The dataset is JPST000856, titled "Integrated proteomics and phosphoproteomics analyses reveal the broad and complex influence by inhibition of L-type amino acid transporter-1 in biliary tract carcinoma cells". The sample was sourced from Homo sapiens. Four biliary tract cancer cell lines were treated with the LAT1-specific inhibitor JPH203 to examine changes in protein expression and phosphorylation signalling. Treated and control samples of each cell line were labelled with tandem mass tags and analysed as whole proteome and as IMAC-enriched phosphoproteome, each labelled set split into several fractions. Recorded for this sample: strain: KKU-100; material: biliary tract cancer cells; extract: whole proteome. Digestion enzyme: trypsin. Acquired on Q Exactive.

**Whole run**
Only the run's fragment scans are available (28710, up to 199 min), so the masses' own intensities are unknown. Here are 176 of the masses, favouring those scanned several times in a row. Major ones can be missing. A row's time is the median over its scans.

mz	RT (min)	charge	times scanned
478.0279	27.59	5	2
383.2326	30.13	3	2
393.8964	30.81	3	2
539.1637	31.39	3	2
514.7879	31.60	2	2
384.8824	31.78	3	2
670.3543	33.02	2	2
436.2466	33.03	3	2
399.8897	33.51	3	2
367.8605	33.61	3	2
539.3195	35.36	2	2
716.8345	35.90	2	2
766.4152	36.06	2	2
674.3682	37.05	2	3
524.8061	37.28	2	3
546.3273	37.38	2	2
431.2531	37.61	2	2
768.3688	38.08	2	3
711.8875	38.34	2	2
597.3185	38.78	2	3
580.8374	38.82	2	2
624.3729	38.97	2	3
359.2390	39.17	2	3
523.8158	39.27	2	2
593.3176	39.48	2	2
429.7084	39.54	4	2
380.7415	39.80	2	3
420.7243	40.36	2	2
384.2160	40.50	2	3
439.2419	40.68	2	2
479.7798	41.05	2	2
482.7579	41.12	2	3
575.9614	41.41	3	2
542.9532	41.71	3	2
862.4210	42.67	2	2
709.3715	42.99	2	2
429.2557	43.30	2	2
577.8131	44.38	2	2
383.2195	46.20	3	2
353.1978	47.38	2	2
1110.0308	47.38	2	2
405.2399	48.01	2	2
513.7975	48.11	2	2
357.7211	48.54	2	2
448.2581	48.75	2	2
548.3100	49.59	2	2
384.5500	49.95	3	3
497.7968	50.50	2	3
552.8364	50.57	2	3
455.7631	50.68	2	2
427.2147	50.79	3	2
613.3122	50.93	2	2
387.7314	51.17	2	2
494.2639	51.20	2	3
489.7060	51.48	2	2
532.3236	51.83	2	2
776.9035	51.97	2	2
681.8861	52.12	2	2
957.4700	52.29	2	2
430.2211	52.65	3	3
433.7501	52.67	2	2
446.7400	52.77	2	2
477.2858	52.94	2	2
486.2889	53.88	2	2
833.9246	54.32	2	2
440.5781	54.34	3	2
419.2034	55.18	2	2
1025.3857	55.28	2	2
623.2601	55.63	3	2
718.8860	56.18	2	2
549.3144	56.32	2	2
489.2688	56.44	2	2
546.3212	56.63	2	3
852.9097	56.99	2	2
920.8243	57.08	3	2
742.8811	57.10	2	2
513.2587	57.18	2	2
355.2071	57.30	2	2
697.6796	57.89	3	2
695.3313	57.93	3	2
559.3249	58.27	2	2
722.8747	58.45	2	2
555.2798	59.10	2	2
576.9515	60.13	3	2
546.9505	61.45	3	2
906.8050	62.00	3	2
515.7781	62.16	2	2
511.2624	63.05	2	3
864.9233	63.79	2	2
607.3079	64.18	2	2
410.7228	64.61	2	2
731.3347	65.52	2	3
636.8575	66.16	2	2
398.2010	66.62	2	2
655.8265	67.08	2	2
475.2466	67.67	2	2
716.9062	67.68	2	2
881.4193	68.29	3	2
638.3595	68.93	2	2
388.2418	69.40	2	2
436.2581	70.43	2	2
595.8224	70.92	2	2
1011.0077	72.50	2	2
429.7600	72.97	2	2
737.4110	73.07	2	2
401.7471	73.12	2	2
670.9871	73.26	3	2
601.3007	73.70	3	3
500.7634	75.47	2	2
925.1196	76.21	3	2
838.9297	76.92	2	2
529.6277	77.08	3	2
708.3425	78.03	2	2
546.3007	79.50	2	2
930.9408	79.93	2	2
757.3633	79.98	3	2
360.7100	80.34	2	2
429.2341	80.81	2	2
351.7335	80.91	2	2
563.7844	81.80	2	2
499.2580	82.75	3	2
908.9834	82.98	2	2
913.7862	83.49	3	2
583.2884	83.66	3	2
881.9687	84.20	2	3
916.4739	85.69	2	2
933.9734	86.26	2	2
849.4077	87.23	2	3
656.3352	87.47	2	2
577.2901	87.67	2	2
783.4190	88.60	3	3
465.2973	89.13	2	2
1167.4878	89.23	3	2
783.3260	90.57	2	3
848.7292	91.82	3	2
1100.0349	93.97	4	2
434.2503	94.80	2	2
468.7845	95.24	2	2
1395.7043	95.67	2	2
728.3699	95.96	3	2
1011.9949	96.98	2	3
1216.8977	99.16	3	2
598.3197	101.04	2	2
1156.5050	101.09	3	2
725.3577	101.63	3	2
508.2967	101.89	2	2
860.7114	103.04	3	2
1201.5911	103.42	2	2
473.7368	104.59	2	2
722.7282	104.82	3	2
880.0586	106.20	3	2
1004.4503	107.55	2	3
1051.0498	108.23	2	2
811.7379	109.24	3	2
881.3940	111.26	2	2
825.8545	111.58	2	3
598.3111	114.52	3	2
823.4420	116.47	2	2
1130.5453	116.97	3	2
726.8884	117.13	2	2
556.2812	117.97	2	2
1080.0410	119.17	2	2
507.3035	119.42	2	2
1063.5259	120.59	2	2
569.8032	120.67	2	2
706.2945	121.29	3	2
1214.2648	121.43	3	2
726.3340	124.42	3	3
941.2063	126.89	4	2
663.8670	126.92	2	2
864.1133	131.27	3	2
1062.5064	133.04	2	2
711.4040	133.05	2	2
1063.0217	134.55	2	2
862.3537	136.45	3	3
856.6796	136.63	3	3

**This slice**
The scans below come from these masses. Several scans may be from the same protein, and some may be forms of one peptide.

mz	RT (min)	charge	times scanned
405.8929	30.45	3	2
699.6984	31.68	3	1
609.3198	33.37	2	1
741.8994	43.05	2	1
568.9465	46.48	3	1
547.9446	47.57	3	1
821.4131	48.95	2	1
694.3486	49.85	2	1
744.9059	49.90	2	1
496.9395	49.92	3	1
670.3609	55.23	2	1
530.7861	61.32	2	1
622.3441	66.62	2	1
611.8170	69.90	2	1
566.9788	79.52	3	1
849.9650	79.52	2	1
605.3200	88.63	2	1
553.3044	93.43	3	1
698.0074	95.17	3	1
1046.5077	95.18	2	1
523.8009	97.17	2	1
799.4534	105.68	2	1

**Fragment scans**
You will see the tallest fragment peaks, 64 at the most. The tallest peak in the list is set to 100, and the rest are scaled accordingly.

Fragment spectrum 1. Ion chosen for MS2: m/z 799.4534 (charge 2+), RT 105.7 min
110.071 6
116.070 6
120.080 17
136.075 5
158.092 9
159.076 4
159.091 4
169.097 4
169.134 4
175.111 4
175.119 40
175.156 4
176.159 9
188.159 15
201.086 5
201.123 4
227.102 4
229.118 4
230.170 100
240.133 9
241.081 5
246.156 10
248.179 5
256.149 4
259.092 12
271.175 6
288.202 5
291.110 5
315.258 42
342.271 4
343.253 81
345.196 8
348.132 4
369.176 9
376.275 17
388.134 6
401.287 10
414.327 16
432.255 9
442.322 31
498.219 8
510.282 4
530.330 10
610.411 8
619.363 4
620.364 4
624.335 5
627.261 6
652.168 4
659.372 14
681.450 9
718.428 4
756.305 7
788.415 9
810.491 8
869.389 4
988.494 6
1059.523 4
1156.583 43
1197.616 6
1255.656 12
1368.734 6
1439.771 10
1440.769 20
Fragment annotation: 175.119 is y1 | 288.202 is y2 | 401.287 is y3 | 530.330 is y4 | 659.372 is y5 | 788.415 is y6 | 988.494 is y8 | 1059.523 is y9 | 1156.583 is y10 | 1255.656 is y11 | 343.253 is b1 | 442.322 is b2 | 610.411 is b4 | 681.450 is b5 | 810.491 is b6 | 1197.616 is b9 | 158.092 is y1-NH3 | 271.175 is y2-NH3 | 315.258 is a1 | 414.327 is a2 | 169.097 is internal PA | 201.086 is internal AE | 240.133 is internal PAA | 241.081 is internal EE-H2O | 259.092 is internal EE | 369.176 is internal PAAE | 388.134 is internal EEE | 498.219 is internal PAAEE | 627.261 is internal PAAEEE | 230.170 is whole tag
ID: [TMT6plex]-LVPAAEEEELLR
ID confidence: confident

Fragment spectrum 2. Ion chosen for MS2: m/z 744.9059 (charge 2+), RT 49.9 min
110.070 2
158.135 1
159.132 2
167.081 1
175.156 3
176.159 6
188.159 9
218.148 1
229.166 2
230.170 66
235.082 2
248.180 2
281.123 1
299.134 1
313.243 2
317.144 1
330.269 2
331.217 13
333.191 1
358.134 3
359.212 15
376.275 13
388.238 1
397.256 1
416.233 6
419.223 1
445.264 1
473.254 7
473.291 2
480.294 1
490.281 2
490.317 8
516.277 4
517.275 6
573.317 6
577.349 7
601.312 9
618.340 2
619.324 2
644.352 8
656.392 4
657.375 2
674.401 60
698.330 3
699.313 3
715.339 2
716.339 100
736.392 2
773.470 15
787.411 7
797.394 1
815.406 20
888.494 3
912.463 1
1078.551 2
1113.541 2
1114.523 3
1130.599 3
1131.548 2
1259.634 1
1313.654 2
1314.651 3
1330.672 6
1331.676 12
Fragment annotation: 376.275 is y1 | 490.317 is y2 | 577.349 is y3 | 674.401 is y4 | 773.470 is y5 | 888.494 is y6 | 1130.599 is y9 | 359.212 is b1 | 416.233 is b2 | 473.254 is b3 | 601.312 is b4 | 716.339 is b5 | 815.406 is b6 | 912.463 is b7 | 1113.541 is b9 | 473.291 is y2-NH3 | 656.392 is y4-H2O | 657.375 is y4-NH3 | 698.330 is b5-H2O | 699.313 is b5-NH3 | 797.394 is b6-H2O | 331.217 is a1 | 388.238 is a2 | 445.264 is a3 | 573.317 is a4 | 787.411 is a6 | 736.392 is p-NH3++ | 281.123 is internal PSN-H2O | 299.134 is internal PSN | 358.134 is internal GGQD | 230.170 is whole tag
ID: [TMT6plex]-EGGQDVPSNK[TMT6plex]
ID confidence: confident

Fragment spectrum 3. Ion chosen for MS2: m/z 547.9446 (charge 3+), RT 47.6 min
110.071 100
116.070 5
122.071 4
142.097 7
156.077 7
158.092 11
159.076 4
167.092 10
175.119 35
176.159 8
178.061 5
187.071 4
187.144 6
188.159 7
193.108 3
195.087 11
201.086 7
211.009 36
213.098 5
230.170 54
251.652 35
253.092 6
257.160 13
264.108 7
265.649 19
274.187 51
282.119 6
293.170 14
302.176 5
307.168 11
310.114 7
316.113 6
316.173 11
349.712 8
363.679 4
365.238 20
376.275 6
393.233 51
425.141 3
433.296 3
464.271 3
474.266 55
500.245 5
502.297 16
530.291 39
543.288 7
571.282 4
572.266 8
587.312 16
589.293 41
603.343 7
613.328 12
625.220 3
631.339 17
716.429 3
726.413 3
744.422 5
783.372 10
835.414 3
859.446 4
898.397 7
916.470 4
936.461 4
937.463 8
Fragment annotation: 175.119 is y1 | 274.187 is y2 | 474.266 is y4 | 589.293 is y5 | 363.679 is y6++ | 783.372 is y7 | 898.397 is y8 | 393.233 is b1 | 530.291 is b2 | 265.649 is b2++ | 631.339 is b3 | 316.173 is b3++ | 744.422 is b4 | 859.446 is b5 | 916.470 is b6 | 158.092 is y1-NH3 | 257.160 is y2-NH3 | 571.282 is y5-H2O | 572.266 is y5-NH3 | 613.328 is b3-H2O | 307.168 is b3-H2O++ | 726.413 is b4-H2O | 365.238 is a1 | 502.297 is a2 | 603.343 is a3 | 716.429 is a4 | 159.076 is internal N[Deamidated]A-CO | 167.092 is internal GH-CO | 187.071 is internal N[Deamidated]A | 195.087 is internal GH | 201.086 is internal AE | 253.092 is internal HN[Deamidated] | 310.114 is internal N[Deamidated]GH | 316.113 is internal N[Deamidated]AE | 425.141 is internal N[Deamidated]GHN[Deamidated] | 110.071 is imm(H) | 230.170 is whole tag
ID: [TMT6plex]-YHTIN[Deamidated]GHN[Deamidated]AEVR
ID confidence: confident

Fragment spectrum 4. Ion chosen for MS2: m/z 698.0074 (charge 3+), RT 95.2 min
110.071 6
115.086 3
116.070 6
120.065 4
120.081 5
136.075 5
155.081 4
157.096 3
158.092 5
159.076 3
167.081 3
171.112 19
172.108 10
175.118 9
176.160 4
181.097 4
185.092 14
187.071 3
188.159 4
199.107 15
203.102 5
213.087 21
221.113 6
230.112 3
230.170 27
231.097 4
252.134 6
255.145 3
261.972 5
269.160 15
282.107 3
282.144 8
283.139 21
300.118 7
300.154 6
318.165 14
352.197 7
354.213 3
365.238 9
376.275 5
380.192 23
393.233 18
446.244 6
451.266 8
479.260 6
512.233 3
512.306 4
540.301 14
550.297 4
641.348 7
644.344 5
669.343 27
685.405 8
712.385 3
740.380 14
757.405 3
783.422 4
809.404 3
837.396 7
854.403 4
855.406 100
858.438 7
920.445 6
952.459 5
Fragment annotation: 120.065 is y1 | 221.113 is y2 | 318.165 is y3 | 393.233 is b1 | 540.301 is b2 | 669.343 is b3 | 740.380 is b4 | 855.406 is b5 | 952.459 is b6 | 203.102 is y2-H2O | 300.154 is y3-H2O | 512.233 is y5-H2O | 837.396 is b5-H2O | 365.238 is a1 | 512.306 is a2 | 641.348 is a3 | 712.385 is a4 | 155.081 is internal PG | 157.096 is internal SP-CO | 159.076 is internal AS | 167.081 is internal SP-H2O | 171.112 is internal VA | 181.097 is internal PT-H2O | 185.092 is internal SP | 187.071 is internal AD | 199.107 is internal PT | 213.087 is internal DP | 230.112 is internal AAS | 252.134 is internal PPG | 282.107 is internal SPD-H2O | 283.139 is internal PGQ | 300.118 is internal SPD | 380.192 is internal PPGQ | 479.260 is internal PPGQV | 550.297 is internal PPGQVA | 120.081 is imm(F) | 136.075 is imm(Y) | 230.170 is whole tag
ID: [TMT6plex]-YFEADPPGQVAASPDPTT
ID confidence: confident

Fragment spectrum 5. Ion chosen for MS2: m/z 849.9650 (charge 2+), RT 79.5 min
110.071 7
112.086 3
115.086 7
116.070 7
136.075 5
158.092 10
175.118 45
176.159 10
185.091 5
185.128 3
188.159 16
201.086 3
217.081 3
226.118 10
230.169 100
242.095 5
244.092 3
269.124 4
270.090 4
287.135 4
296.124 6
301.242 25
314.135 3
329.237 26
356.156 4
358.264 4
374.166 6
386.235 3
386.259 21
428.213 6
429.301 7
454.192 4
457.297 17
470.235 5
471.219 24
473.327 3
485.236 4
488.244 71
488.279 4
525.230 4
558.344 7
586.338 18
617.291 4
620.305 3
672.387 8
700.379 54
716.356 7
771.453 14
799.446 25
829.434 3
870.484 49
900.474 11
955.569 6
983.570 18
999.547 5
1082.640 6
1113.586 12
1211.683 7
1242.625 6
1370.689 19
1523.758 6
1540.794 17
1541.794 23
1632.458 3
Fragment annotation: 175.118 is y1 | 488.244 is y4 | 617.291 is y5 | 716.356 is y6 | 829.434 is y7 | 900.474 is y8 | 999.547 is y9 | 1113.586 is y10 | 1242.625 is y11 | 1370.689 is y13 | 329.237 is b1 | 386.259 is b2 | 457.297 is b3 | 586.338 is b4 | 700.379 is b5 | 799.446 is b6 | 870.484 is b7 | 983.570 is b8 | 1082.640 is b9 | 1211.683 is b10 | 158.092 is y1-NH3 | 287.135 is y2-NH3 | 374.166 is y3-NH3 | 470.235 is y4-H2O | 471.219 is y4-NH3 | 301.242 is a1 | 358.264 is a2 | 429.301 is a3 | 558.344 is a4 | 672.387 is a5 | 771.453 is a6 | 955.569 is a8 | 185.091 is internal PS | 185.128 is internal AI | 201.086 is internal AE | 217.081 is internal SE | 244.092 is internal EN | 296.124 is internal EPS-H2O | 314.135 is internal EPS | 112.086 is imm(R-NH3) | 230.169 is whole tag
ID: [TMT6plex]-VGAENVAIVEPSER
ID confidence: confident

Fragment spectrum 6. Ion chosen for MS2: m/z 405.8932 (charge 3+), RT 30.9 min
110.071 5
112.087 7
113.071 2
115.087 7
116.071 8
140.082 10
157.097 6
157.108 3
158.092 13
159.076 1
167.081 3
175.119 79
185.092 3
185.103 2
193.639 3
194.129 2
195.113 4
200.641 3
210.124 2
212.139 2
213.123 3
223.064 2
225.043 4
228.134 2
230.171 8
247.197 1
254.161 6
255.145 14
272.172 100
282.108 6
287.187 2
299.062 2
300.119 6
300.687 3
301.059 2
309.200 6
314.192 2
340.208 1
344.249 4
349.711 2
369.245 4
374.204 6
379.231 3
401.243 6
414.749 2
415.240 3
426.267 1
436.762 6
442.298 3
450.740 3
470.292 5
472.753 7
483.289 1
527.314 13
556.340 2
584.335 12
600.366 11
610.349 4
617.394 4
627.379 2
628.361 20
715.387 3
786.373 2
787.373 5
Fragment annotation: 175.119 is y1 | 272.172 is y2 | 193.639 is b1++ | 415.240 is b6++ | 472.753 is b7++ | 157.108 is y1-H2O | 158.092 is y1-NH3 | 254.161 is y2-H2O | 255.145 is y2-NH3 | 470.292 is b2-NH3 | 527.314 is b3-NH3 | 627.379 is b4-H2O | 628.361 is b4-NH3 | 314.192 is b4-H2O++ | 157.097 is internal PS-CO | 159.076 is internal TG | 167.081 is internal PS-H2O | 185.092 is internal PS | 282.108 is internal PSD-H2O | 300.119 is internal PSD | 112.087 is imm(R-NH3) | 230.171 is whole tag
ID: [TMT6plex]-RTGTPSDPR
ID confidence: confident

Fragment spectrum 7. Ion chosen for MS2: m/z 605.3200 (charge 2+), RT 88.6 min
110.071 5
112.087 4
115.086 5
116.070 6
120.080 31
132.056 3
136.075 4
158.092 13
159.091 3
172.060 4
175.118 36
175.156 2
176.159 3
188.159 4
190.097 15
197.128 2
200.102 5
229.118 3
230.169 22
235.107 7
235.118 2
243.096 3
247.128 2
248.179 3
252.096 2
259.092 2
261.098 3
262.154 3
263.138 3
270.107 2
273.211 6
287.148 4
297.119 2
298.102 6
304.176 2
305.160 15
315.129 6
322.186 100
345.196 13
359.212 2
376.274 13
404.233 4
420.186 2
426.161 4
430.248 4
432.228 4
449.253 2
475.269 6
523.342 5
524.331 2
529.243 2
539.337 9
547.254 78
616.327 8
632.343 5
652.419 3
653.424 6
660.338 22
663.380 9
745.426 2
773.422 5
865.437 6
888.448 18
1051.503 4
Fragment annotation: 175.118 is y1 | 322.186 is y2 | 663.380 is y5 | 865.437 is y7 | 345.196 is b1 | 432.228 is b2 | 547.254 is b3 | 660.338 is b4 | 773.422 is b5 | 888.448 is b6 | 158.092 is y1-NH3 | 304.176 is y2-H2O | 305.160 is y2-NH3 | 420.186 is y3-NH3 | 529.243 is b3-H2O | 404.233 is a2 | 632.343 is a4 | 745.426 is a5 | 229.118 is internal DI | 112.087 is imm(R-NH3) | 120.080 is imm(F) | 230.169 is whole tag
ID: [TMT6plex]-DSDIIDFR
ID confidence: confident

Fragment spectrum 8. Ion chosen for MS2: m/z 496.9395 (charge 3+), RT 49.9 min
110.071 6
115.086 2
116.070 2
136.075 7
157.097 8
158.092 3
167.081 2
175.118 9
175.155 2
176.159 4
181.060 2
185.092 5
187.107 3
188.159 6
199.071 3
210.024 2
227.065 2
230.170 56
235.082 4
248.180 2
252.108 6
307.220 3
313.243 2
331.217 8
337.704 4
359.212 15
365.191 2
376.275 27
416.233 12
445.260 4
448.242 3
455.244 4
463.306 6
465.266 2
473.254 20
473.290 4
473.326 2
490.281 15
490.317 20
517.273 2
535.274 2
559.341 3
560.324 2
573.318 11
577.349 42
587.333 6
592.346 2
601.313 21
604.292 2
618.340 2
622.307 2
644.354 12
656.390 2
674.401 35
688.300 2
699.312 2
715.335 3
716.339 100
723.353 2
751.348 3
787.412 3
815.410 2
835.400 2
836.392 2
The same neutral mass as scan 2, at another charge and at about the same time. The peaks in common include scan 2's b3, b4, b5, b6, y1, y2, y3 and y4.
Fragment annotation: 376.275 is y1 | 490.317 is y2 | 577.349 is y3 | 674.401 is y4 | 337.704 is y4++ | 359.212 is b1 | 416.233 is b2 | 473.254 is b3 | 601.313 is b4 | 716.339 is b5 | 815.410 is b6 | 473.290 is y2-NH3 | 559.341 is y3-H2O | 560.324 is y3-NH3 | 656.390 is y4-H2O | 455.244 is b3-H2O | 699.312 is b5-NH3 | 331.217 is a1 | 445.260 is a3 | 573.318 is a4 | 787.412 is a6 | 157.097 is internal PS-CO | 167.081 is internal PS-H2O | 185.092 is internal PS | 230.170 is whole tag
ID: [TMT6plex]-EGGQDVPSNK[TMT6plex]
ID confidence: confident

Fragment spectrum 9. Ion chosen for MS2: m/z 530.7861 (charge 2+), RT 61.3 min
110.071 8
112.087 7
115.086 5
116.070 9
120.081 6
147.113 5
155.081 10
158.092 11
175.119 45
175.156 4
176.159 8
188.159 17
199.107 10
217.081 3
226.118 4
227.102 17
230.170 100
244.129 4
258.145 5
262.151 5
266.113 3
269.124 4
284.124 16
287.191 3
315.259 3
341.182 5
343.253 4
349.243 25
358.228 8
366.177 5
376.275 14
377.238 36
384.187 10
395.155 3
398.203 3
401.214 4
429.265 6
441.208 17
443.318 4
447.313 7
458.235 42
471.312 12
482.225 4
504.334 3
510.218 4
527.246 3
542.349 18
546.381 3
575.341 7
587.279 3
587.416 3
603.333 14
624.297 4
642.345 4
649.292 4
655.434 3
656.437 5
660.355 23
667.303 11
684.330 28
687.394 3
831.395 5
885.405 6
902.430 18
Fragment annotation: 175.119 is y1 | 401.214 is y3 | 458.235 is y4 | 587.279 is y5 | 684.330 is y6 | 377.238 is b1 | 603.333 is b3 | 660.355 is b4 | 158.092 is y1-NH3 | 384.187 is y3-NH3 | 441.208 is y4-NH3 | 667.303 is y6-NH3 | 642.345 is b4-H2O | 349.243 is a1 | 575.341 is a3 | 155.081 is internal GP | 199.107 is internal PE-CO | 227.102 is internal PE | 266.113 is internal PEG-H2O | 284.124 is internal PEG | 510.218 is internal PEGPE | 112.087 is imm(R-NH3) | 120.081 is imm(F) | 230.170 is whole tag
ID: [TMT6plex]-FPEGPER
ID confidence: confident

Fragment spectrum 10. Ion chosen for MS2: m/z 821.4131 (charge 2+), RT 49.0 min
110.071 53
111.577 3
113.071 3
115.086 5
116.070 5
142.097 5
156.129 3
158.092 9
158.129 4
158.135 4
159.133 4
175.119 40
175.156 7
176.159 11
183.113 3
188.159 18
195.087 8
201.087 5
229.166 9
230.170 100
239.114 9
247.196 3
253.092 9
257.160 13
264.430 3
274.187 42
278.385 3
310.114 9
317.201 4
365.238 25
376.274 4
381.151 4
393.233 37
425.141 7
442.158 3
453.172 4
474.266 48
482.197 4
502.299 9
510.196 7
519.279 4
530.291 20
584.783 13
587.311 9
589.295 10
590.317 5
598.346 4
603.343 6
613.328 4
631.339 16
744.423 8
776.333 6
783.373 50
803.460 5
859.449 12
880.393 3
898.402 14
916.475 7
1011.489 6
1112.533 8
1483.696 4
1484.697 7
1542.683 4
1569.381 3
The same neutral mass as scan 3, in a different charge state. The peaks in common include scan 3's b5, b6, y1, y2, y4, y5, y7 and y8.
Fragment annotation: 175.119 is y1 | 274.187 is y2 | 474.266 is y4 | 589.295 is y5 | 783.373 is y7 | 898.402 is y8 | 1011.489 is y9 | 1112.533 is y10 | 393.233 is b1 | 530.291 is b2 | 631.339 is b3 | 744.423 is b4 | 859.449 is b5 | 916.475 is b6 | 584.783 is b8++ | 158.092 is y1-NH3 | 257.160 is y2-NH3 | 880.393 is y8-H2O | 613.328 is b3-H2O | 365.238 is a1 | 502.299 is a2 | 603.343 is a3 | 195.087 is internal GH | 201.087 is internal AE | 239.114 is internal HT | 253.092 is internal HN[Deamidated] | 310.114 is internal N[Deamidated]GH | 381.151 is internal GHN[Deamidated]A | 425.141 is internal N[Deamidated]GHN[Deamidated] | 453.172 is internal HN[Deamidated]AE | 110.071 is imm(H) | 230.170 is whole tag
ID: [TMT6plex]-YHTIN[Deamidated]GHN[Deamidated]AEVR
ID confidence: confident

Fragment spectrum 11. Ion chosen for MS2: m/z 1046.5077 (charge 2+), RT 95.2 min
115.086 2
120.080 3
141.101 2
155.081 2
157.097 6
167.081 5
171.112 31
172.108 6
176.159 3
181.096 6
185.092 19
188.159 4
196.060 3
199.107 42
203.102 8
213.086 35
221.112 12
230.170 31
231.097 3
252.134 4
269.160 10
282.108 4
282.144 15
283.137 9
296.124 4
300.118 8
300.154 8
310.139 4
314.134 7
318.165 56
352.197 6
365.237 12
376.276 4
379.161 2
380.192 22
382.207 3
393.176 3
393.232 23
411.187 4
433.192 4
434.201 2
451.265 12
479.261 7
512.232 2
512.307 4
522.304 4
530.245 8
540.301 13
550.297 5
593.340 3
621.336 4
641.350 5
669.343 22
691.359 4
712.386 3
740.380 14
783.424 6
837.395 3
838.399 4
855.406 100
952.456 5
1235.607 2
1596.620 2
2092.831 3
The same neutral mass as scan 4, at another charge and at about the same time. Shared peaks include scan 4's b1, b2, b3, b4, b5, b6, y2 and y3.
Fragment annotation: 221.112 is y2 | 318.165 is y3 | 433.192 is y4 | 530.245 is y5 | 393.232 is b1 | 540.301 is b2 | 669.343 is b3 | 740.380 is b4 | 855.406 is b5 | 952.456 is b6 | 203.102 is y2-H2O | 300.154 is y3-H2O | 512.232 is y5-H2O | 837.395 is b5-H2O | 365.237 is a1 | 512.307 is a2 | 641.350 is a3 | 712.386 is a4 | 155.081 is internal PG | 157.097 is internal SP-CO | 167.081 is internal SP-H2O | 171.112 is internal VA | 181.096 is internal PT-H2O | 185.092 is internal SP | 199.107 is internal PT | 213.086 is internal DP | 252.134 is internal PPG | 282.108 is internal SPD-H2O | 283.137 is internal PGQ | 296.124 is internal DPT-H2O | 300.118 is internal SPD | 310.139 is internal DPP | 314.134 is internal DPT | 380.192 is internal PPGQ | 382.207 is internal PGQV | 411.187 is internal PDPT | 479.261 is internal PPGQV | 550.297 is internal PPGQVA | 120.080 is imm(F) | 230.170 is whole tag
ID: [TMT6plex]-YFEADPPGQVAASPDPTT
ID confidence: confident

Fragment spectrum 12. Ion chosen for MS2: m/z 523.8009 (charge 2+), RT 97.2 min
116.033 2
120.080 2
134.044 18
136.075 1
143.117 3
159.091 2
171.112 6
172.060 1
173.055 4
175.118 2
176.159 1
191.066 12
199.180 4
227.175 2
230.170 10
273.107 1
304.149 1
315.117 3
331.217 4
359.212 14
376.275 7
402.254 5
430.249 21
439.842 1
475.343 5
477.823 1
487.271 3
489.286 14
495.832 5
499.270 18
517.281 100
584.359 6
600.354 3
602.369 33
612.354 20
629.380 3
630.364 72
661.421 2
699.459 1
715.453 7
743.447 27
Fragment annotation: 134.044 is y1 | 191.066 is y2 | 304.149 is y3 | 359.212 is b1 | 430.249 is b2 | 517.281 is b3 | 630.364 is b4 | 743.447 is b5 | 116.033 is y1-H2O | 173.055 is y2-H2O | 499.270 is b3-H2O | 612.354 is b4-H2O | 331.217 is a1 | 402.254 is a2 | 489.286 is a3 | 602.369 is a4 | 715.453 is a5 | 143.117 is internal LG-CO | 171.112 is internal LG | 199.180 is internal IL-CO | 227.175 is internal IL | 230.170 is whole tag
ID: [TMT6plex]-EASILLGD
ID confidence: confident

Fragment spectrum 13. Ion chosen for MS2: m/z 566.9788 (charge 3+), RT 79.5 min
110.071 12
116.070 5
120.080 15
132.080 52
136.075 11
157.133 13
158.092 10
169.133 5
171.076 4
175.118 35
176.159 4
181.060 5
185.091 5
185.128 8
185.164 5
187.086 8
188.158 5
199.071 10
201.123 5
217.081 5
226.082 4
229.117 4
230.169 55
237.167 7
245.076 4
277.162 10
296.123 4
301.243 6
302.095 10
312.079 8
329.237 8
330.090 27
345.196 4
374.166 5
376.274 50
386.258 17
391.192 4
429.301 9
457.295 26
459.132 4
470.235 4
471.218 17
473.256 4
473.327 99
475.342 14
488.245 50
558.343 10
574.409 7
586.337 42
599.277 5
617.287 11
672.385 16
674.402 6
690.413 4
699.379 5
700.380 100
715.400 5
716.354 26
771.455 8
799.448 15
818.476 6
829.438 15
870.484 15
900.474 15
Same neutral mass as scan 5, at another charge and at about the same time. The peaks in common include scan 5's b6, b7, y1, y4, y5, y6, y7 and y8.
Fragment annotation: 175.118 is y1 | 391.192 is y3 | 488.245 is y4 | 617.287 is y5 | 716.354 is y6 | 829.438 is y7 | 900.474 is y8 | 329.237 is b1 | 386.258 is b2 | 457.295 is b3 | 586.337 is b4 | 700.380 is b5 | 799.448 is b6 | 870.484 is b7 | 158.092 is y1-NH3 | 374.166 is y3-NH3 | 470.235 is y4-H2O | 471.218 is y4-NH3 | 599.277 is y5-H2O | 301.243 is a1 | 429.301 is a3 | 558.343 is a4 | 672.385 is a5 | 771.455 is a6 | 157.133 is internal AI-CO | 185.091 is internal PS | 185.128 is internal AI | 199.071 is internal SE-H2O | 201.123 is internal VE-CO | 217.081 is internal SE | 229.117 is internal VE | 230.169 is whole tag
ID: [TMT6plex]-VGAENVAIVEPSER
ID confidence: confident

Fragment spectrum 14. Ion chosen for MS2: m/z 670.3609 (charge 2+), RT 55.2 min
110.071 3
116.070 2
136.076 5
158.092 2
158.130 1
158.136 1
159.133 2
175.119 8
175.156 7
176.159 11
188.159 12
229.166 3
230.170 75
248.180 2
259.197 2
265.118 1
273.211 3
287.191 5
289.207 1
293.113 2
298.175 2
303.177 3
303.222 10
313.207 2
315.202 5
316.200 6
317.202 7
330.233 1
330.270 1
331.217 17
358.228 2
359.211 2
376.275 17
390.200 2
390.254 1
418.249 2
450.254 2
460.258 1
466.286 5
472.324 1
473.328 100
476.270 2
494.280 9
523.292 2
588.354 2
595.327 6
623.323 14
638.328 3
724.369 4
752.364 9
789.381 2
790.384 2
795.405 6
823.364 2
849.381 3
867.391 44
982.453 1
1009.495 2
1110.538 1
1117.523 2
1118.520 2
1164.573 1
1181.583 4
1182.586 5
Fragment annotation: 376.275 is y1 | 473.328 is y2 | 588.354 is y3 | 1009.495 is y6 | 331.217 is b1 | 494.280 is b2 | 623.323 is b3 | 752.364 is b4 | 867.391 is b5 | 476.270 is b2-H2O | 849.381 is b5-H2O | 303.222 is a1 | 466.286 is a2 | 595.327 is a3 | 724.369 is a4 | 265.118 is internal YE-CO | 293.113 is internal YE | 136.076 is imm(Y) | 230.170 is whole tag
ID: [TMT6plex]-TYEEDPK[TMT6plex]
ID confidence: confident

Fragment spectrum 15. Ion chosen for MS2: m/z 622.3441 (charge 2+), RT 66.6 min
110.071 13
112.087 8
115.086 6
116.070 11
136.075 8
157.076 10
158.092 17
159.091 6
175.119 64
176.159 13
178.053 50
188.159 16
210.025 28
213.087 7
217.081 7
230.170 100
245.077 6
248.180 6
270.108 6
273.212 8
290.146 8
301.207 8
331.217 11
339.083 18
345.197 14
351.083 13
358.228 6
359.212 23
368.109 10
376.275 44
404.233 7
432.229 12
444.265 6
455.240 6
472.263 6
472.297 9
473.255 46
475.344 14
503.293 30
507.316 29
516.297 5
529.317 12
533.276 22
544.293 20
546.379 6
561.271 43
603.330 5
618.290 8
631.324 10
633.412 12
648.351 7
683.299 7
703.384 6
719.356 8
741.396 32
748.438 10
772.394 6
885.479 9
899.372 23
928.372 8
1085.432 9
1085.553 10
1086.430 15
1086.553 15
Fragment annotation: 175.119 is y1 | 503.293 is y4 | 772.394 is y7 | 885.479 is y8 | 359.212 is b1 | 472.297 is b2 | 529.317 is b3 | 741.396 is b5 | 158.092 is y1-NH3 | 331.217 is a1 | 270.108 is internal GPD | 112.087 is imm(R-NH3) | 230.170 is whole tag
ID: [TMT6plex]-ELGPDLQSR
ID confidence: confident

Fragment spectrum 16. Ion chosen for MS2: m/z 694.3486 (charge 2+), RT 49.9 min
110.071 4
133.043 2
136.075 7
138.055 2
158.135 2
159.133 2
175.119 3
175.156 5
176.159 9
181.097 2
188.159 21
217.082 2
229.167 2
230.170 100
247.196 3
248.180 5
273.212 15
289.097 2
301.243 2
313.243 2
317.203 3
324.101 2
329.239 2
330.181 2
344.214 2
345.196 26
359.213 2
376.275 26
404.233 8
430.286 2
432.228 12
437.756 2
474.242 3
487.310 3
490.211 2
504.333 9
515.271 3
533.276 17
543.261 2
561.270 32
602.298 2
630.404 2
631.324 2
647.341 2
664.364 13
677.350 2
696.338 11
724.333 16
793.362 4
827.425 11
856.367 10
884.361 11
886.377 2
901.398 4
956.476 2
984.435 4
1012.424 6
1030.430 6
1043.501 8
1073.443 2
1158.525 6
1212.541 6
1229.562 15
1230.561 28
Fragment annotation: 376.275 is y1 | 504.333 is y2 | 664.364 is y3 | 827.425 is y4 | 956.476 is y5 | 1043.501 is y6 | 345.196 is b1 | 432.228 is b2 | 561.270 is b3 | 724.333 is b4 | 884.361 is b5 | 1012.424 is b6 | 487.310 is y2-NH3 | 647.341 is y3-NH3 | 543.261 is b3-H2O | 317.203 is a1 | 404.233 is a2 | 533.276 is a3 | 696.338 is a4 | 856.367 is a5 | 217.082 is internal SE | 289.097 is internal C[Carbamidomethyl]Q | 324.101 is internal YC[Carbamidomethyl] | 133.043 is imm(C(cam)) | 136.075 is imm(Y) | 230.170 is whole tag
ID: [TMT6plex]-DSEYC[Carbamidomethyl]QK[TMT6plex]
ID confidence: confident

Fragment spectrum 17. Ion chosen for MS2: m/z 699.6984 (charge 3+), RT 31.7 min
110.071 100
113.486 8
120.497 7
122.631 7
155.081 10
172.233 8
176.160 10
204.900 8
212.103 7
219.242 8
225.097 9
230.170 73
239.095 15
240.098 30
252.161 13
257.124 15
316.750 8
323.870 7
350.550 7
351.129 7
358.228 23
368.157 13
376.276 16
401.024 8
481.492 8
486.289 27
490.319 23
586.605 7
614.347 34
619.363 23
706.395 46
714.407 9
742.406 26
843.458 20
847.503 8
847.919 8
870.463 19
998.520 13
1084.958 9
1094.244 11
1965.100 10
Fragment annotation: 376.276 is y1 | 490.319 is y2 | 619.363 is y3 | 706.395 is y4 | 843.458 is y5 | 358.228 is b1 | 486.289 is b2 | 614.347 is b3 | 742.406 is b4 | 870.463 is b5 | 998.520 is b6 | 714.407 is a4 | 225.097 is internal HS | 257.124 is internal QQ | 110.071 is imm(H) | 230.170 is whole tag
ID: [TMT6plex]-QQQQQQQQHSENK[TMT6plex]
ID confidence: confident

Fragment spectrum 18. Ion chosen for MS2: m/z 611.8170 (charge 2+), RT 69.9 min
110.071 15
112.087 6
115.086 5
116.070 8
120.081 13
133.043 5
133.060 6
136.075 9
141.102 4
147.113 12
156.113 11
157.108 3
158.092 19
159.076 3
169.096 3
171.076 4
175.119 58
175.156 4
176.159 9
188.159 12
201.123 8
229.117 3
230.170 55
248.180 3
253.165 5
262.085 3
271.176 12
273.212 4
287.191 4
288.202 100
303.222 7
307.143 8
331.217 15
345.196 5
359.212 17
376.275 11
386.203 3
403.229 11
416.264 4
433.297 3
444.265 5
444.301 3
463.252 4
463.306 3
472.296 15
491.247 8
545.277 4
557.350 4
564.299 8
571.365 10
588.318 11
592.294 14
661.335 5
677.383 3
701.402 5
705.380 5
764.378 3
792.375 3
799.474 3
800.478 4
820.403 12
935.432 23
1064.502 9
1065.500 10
Fragment annotation: 175.119 is y1 | 288.202 is y2 | 403.229 is y3 | 331.217 is b1 | 491.247 is b2 | 592.294 is b3 | 705.380 is b4 | 820.403 is b5 | 935.432 is b6 | 157.108 is y1-H2O | 158.092 is y1-NH3 | 271.176 is y2-NH3 | 386.203 is y3-NH3 | 303.222 is a1 | 463.252 is a2 | 564.299 is a3 | 677.383 is a4 | 201.123 is internal LD-CO | 229.117 is internal LD | 262.085 is internal C[Carbamidomethyl]T | 112.087 is imm(R-NH3) | 133.043 is imm(C(cam)) | 230.170 is whole tag
ID: [TMT6plex]-TC[Carbamidomethyl]TLDDLR
ID confidence: confident

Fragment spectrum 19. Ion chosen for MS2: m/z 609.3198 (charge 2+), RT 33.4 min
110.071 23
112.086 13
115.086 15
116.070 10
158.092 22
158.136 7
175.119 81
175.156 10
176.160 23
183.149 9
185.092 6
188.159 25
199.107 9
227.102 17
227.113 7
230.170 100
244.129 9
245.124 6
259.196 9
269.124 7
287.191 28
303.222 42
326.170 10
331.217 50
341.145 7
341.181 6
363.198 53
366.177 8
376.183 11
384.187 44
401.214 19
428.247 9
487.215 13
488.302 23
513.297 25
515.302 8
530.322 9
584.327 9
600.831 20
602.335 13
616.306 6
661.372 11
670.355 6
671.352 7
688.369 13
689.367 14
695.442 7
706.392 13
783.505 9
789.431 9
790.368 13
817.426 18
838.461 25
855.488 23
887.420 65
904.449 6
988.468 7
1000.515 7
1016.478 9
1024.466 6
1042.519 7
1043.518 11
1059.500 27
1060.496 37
Fragment annotation: 175.119 is y1 | 401.214 is y3 | 616.306 is y5 | 790.368 is y7 | 887.420 is y8 | 331.217 is b1 | 515.302 is b3 | 602.335 is b4 | 689.367 is b5 | 817.426 is b6 | 1043.518 is b8 | 158.092 is y1-NH3 | 384.187 is y3-NH3 | 584.327 is b4-H2O | 671.352 is b5-H2O | 303.222 is a1 | 661.372 is a5 | 789.431 is a6 | 487.215 is internal PSSSQ | 112.086 is imm(R-NH3) | 230.170 is whole tag
ID: [TMT6plex]-TPSSSQPER
ID confidence: confident

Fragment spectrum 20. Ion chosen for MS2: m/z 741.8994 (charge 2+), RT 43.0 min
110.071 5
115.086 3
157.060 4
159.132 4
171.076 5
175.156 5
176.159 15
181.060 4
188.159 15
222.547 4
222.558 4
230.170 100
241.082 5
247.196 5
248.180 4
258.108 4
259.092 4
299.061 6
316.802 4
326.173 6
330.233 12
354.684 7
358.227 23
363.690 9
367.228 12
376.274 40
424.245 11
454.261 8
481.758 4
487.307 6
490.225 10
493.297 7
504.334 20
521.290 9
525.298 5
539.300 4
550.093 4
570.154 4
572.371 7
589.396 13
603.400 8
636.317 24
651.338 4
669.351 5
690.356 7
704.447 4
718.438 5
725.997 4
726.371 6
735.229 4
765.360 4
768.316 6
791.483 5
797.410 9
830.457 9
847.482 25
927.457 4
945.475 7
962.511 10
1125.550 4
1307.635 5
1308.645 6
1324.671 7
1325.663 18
Fragment annotation: 376.274 is y1 | 589.396 is y3 | 718.438 is y4 | 847.482 is y5 | 424.245 is y5++ | 962.511 is y6 | 481.758 is y6++ | 358.227 is b1 | 521.290 is b2 | 636.317 is b3 | 765.360 is b4 | 572.371 is y3-NH3 | 830.457 is y5-NH3 | 945.475 is y6-NH3 | 330.233 is a1 | 493.297 is a2 | 230.170 is whole tag
ID: [TMT6plex]-QYN[Deamidated]EEGRK[TMT6plex]
ID confidence: confident

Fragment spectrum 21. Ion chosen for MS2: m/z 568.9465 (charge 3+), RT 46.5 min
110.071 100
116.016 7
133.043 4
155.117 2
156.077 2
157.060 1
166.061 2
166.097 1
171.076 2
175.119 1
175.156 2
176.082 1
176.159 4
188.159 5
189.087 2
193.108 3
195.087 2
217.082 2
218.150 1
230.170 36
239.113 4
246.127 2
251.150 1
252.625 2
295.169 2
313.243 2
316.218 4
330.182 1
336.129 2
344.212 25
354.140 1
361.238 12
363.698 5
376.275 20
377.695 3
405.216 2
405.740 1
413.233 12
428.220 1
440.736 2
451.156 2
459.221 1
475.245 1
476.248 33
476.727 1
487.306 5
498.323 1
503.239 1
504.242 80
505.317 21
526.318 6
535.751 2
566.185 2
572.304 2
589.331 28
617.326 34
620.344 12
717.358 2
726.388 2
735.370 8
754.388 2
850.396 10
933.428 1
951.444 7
Fragment annotation: 376.275 is y1 | 505.317 is y2 | 620.344 is y3 | 735.370 is y4 | 850.396 is y5 | 951.444 is y6 | 344.212 is b1 | 504.242 is b2 | 617.326 is b3 | 754.388 is b4 | 377.695 is b4++ | 428.220 is b5++ | 487.306 is y2-H2O | 717.358 is y4-H2O | 933.428 is y6-H2O | 535.751 is y7-H2O++ | 476.727 is b6-H2O++ | 316.218 is a1 | 476.248 is a2 | 589.331 is a3 | 726.388 is a4 | 189.087 is internal TD-CO | 217.082 is internal TD | 239.113 is internal HT | 251.150 is internal IH | 336.129 is internal HTD-H2O | 354.140 is internal HTD | 110.071 is imm(H) | 133.043 is imm(C(cam)) | 230.170 is whole tag
ID: [TMT6plex]-NC[Carbamidomethyl]IHTDDDEK[TMT6plex]
ID confidence: confident

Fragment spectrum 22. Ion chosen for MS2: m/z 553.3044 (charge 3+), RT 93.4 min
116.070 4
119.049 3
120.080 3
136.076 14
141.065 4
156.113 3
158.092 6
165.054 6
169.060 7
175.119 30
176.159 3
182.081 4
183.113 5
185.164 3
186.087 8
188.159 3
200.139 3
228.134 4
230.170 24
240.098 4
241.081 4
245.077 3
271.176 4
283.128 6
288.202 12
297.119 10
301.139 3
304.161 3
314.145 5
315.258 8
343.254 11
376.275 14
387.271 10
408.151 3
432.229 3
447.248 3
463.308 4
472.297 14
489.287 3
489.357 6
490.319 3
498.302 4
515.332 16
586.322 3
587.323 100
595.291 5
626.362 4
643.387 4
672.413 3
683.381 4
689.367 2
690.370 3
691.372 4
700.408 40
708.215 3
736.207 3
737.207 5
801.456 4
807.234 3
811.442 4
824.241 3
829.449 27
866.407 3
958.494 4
Fragment annotation: 175.119 is y1 | 288.202 is y2 | 387.271 is y3 | 515.332 is y4 | 643.387 is y5 | 343.254 is b1 | 472.297 is b2 | 587.323 is b3 | 700.408 is b4 | 829.449 is b5 | 958.494 is b6 | 158.092 is y1-NH3 | 271.176 is y2-NH3 | 498.302 is y4-NH3 | 626.362 is y5-NH3 | 683.381 is y6-NH3 | 811.442 is b5-H2O | 315.258 is a1 | 672.413 is a4 | 801.456 is a5 | 186.087 is internal GQ | 200.139 is internal QV-CO | 228.134 is internal QV | 245.077 is internal ED | 314.145 is internal GQQ | 230.170 is whole tag
ID: [TMT6plex]-IEDLEEGQQVIR
ID confidence: confident

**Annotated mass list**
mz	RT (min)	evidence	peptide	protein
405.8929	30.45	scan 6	[TMT6plex]-RTGTPSDPR	CTNND1
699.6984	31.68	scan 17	[TMT6plex]-QQQQQQQQHSENK[TMT6plex]	DHX29
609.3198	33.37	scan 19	[TMT6plex]-TPSSSQPER	PRPF3
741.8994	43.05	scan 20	[TMT6plex]-QYN[Deamidated]EEGRK[TMT6plex]	HNRNPUL1
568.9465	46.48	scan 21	[TMT6plex]-NC[Carbamidomethyl]IHTDDDEK[TMT6plex]	SQOR
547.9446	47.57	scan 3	[TMT6plex]-YHTIN[Deamidated]GHN[Deamidated]AEVR	HNRNPA2B1
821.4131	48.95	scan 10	[TMT6plex]-YHTIN[Deamidated]GHN[Deamidated]AEVR	HNRNPA2B1
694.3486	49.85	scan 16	[TMT6plex]-DSEYC[Carbamidomethyl]QK[TMT6plex]	DHX29
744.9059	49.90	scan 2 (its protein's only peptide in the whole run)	[TMT6plex]-EGGQDVPSNK[TMT6plex]	TBL1XR1 (rests on one peptide)
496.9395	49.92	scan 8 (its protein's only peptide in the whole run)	[TMT6plex]-EGGQDVPSNK[TMT6plex]	TBL1XR1 (rests on one peptide)
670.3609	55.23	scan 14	[TMT6plex]-TYEEDPK[TMT6plex]	DHX29
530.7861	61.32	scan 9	[TMT6plex]-FPEGPER	ARHGEF2 (or a close relative)
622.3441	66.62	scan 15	[TMT6plex]-ELGPDLQSR	MTCL1
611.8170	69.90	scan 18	[TMT6plex]-TC[Carbamidomethyl]TLDDLR	VPS13C
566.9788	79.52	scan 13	[TMT6plex]-VGAENVAIVEPSER	SQOR
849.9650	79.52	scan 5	[TMT6plex]-VGAENVAIVEPSER	SQOR
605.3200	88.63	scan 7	[TMT6plex]-DSDIIDFR	VPS13C
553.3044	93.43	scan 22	[TMT6plex]-IEDLEEGQQVIR	CKAP5
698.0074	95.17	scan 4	[TMT6plex]-YFEADPPGQVAASPDPTT	DNPH1
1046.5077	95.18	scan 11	[TMT6plex]-YFEADPPGQVAASPDPTT	DNPH1
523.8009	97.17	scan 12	[TMT6plex]-EASILLGD	EXOSC4
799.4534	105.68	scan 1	[TMT6plex]-LVPAAEEEELLR	MTCL1

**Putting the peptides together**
- Scans 1 and 15: 2 peptides of Microtubule cross-linking factor 1 (MTCL1, Q9Y4B5). These scans cover residues 327-338 and 931-939 of its 1905 residues.
- Scans 5, 13 and 21: 2 peptides of Sulfide:quinone oxidoreductase, mitochondrial (SQOR, Q9Y6N5). These scans cover residues 66-79 and 126-135 of its 450 residues.
- Scans 7 and 18: 2 peptides of Intermembrane lipid transfer protein VPS13C (VPS13C, Q709C8). These scans cover residues 1078-1085 and 1997-2004 of its 3753 residues.
- Scans 14, 16 and 17: 3 peptides of ATP-dependent RNA helicase DHX29 (DHX29, Q7Z478). These scans cover residues 209-215, 501-513 and 780-786 of its 1369 residues.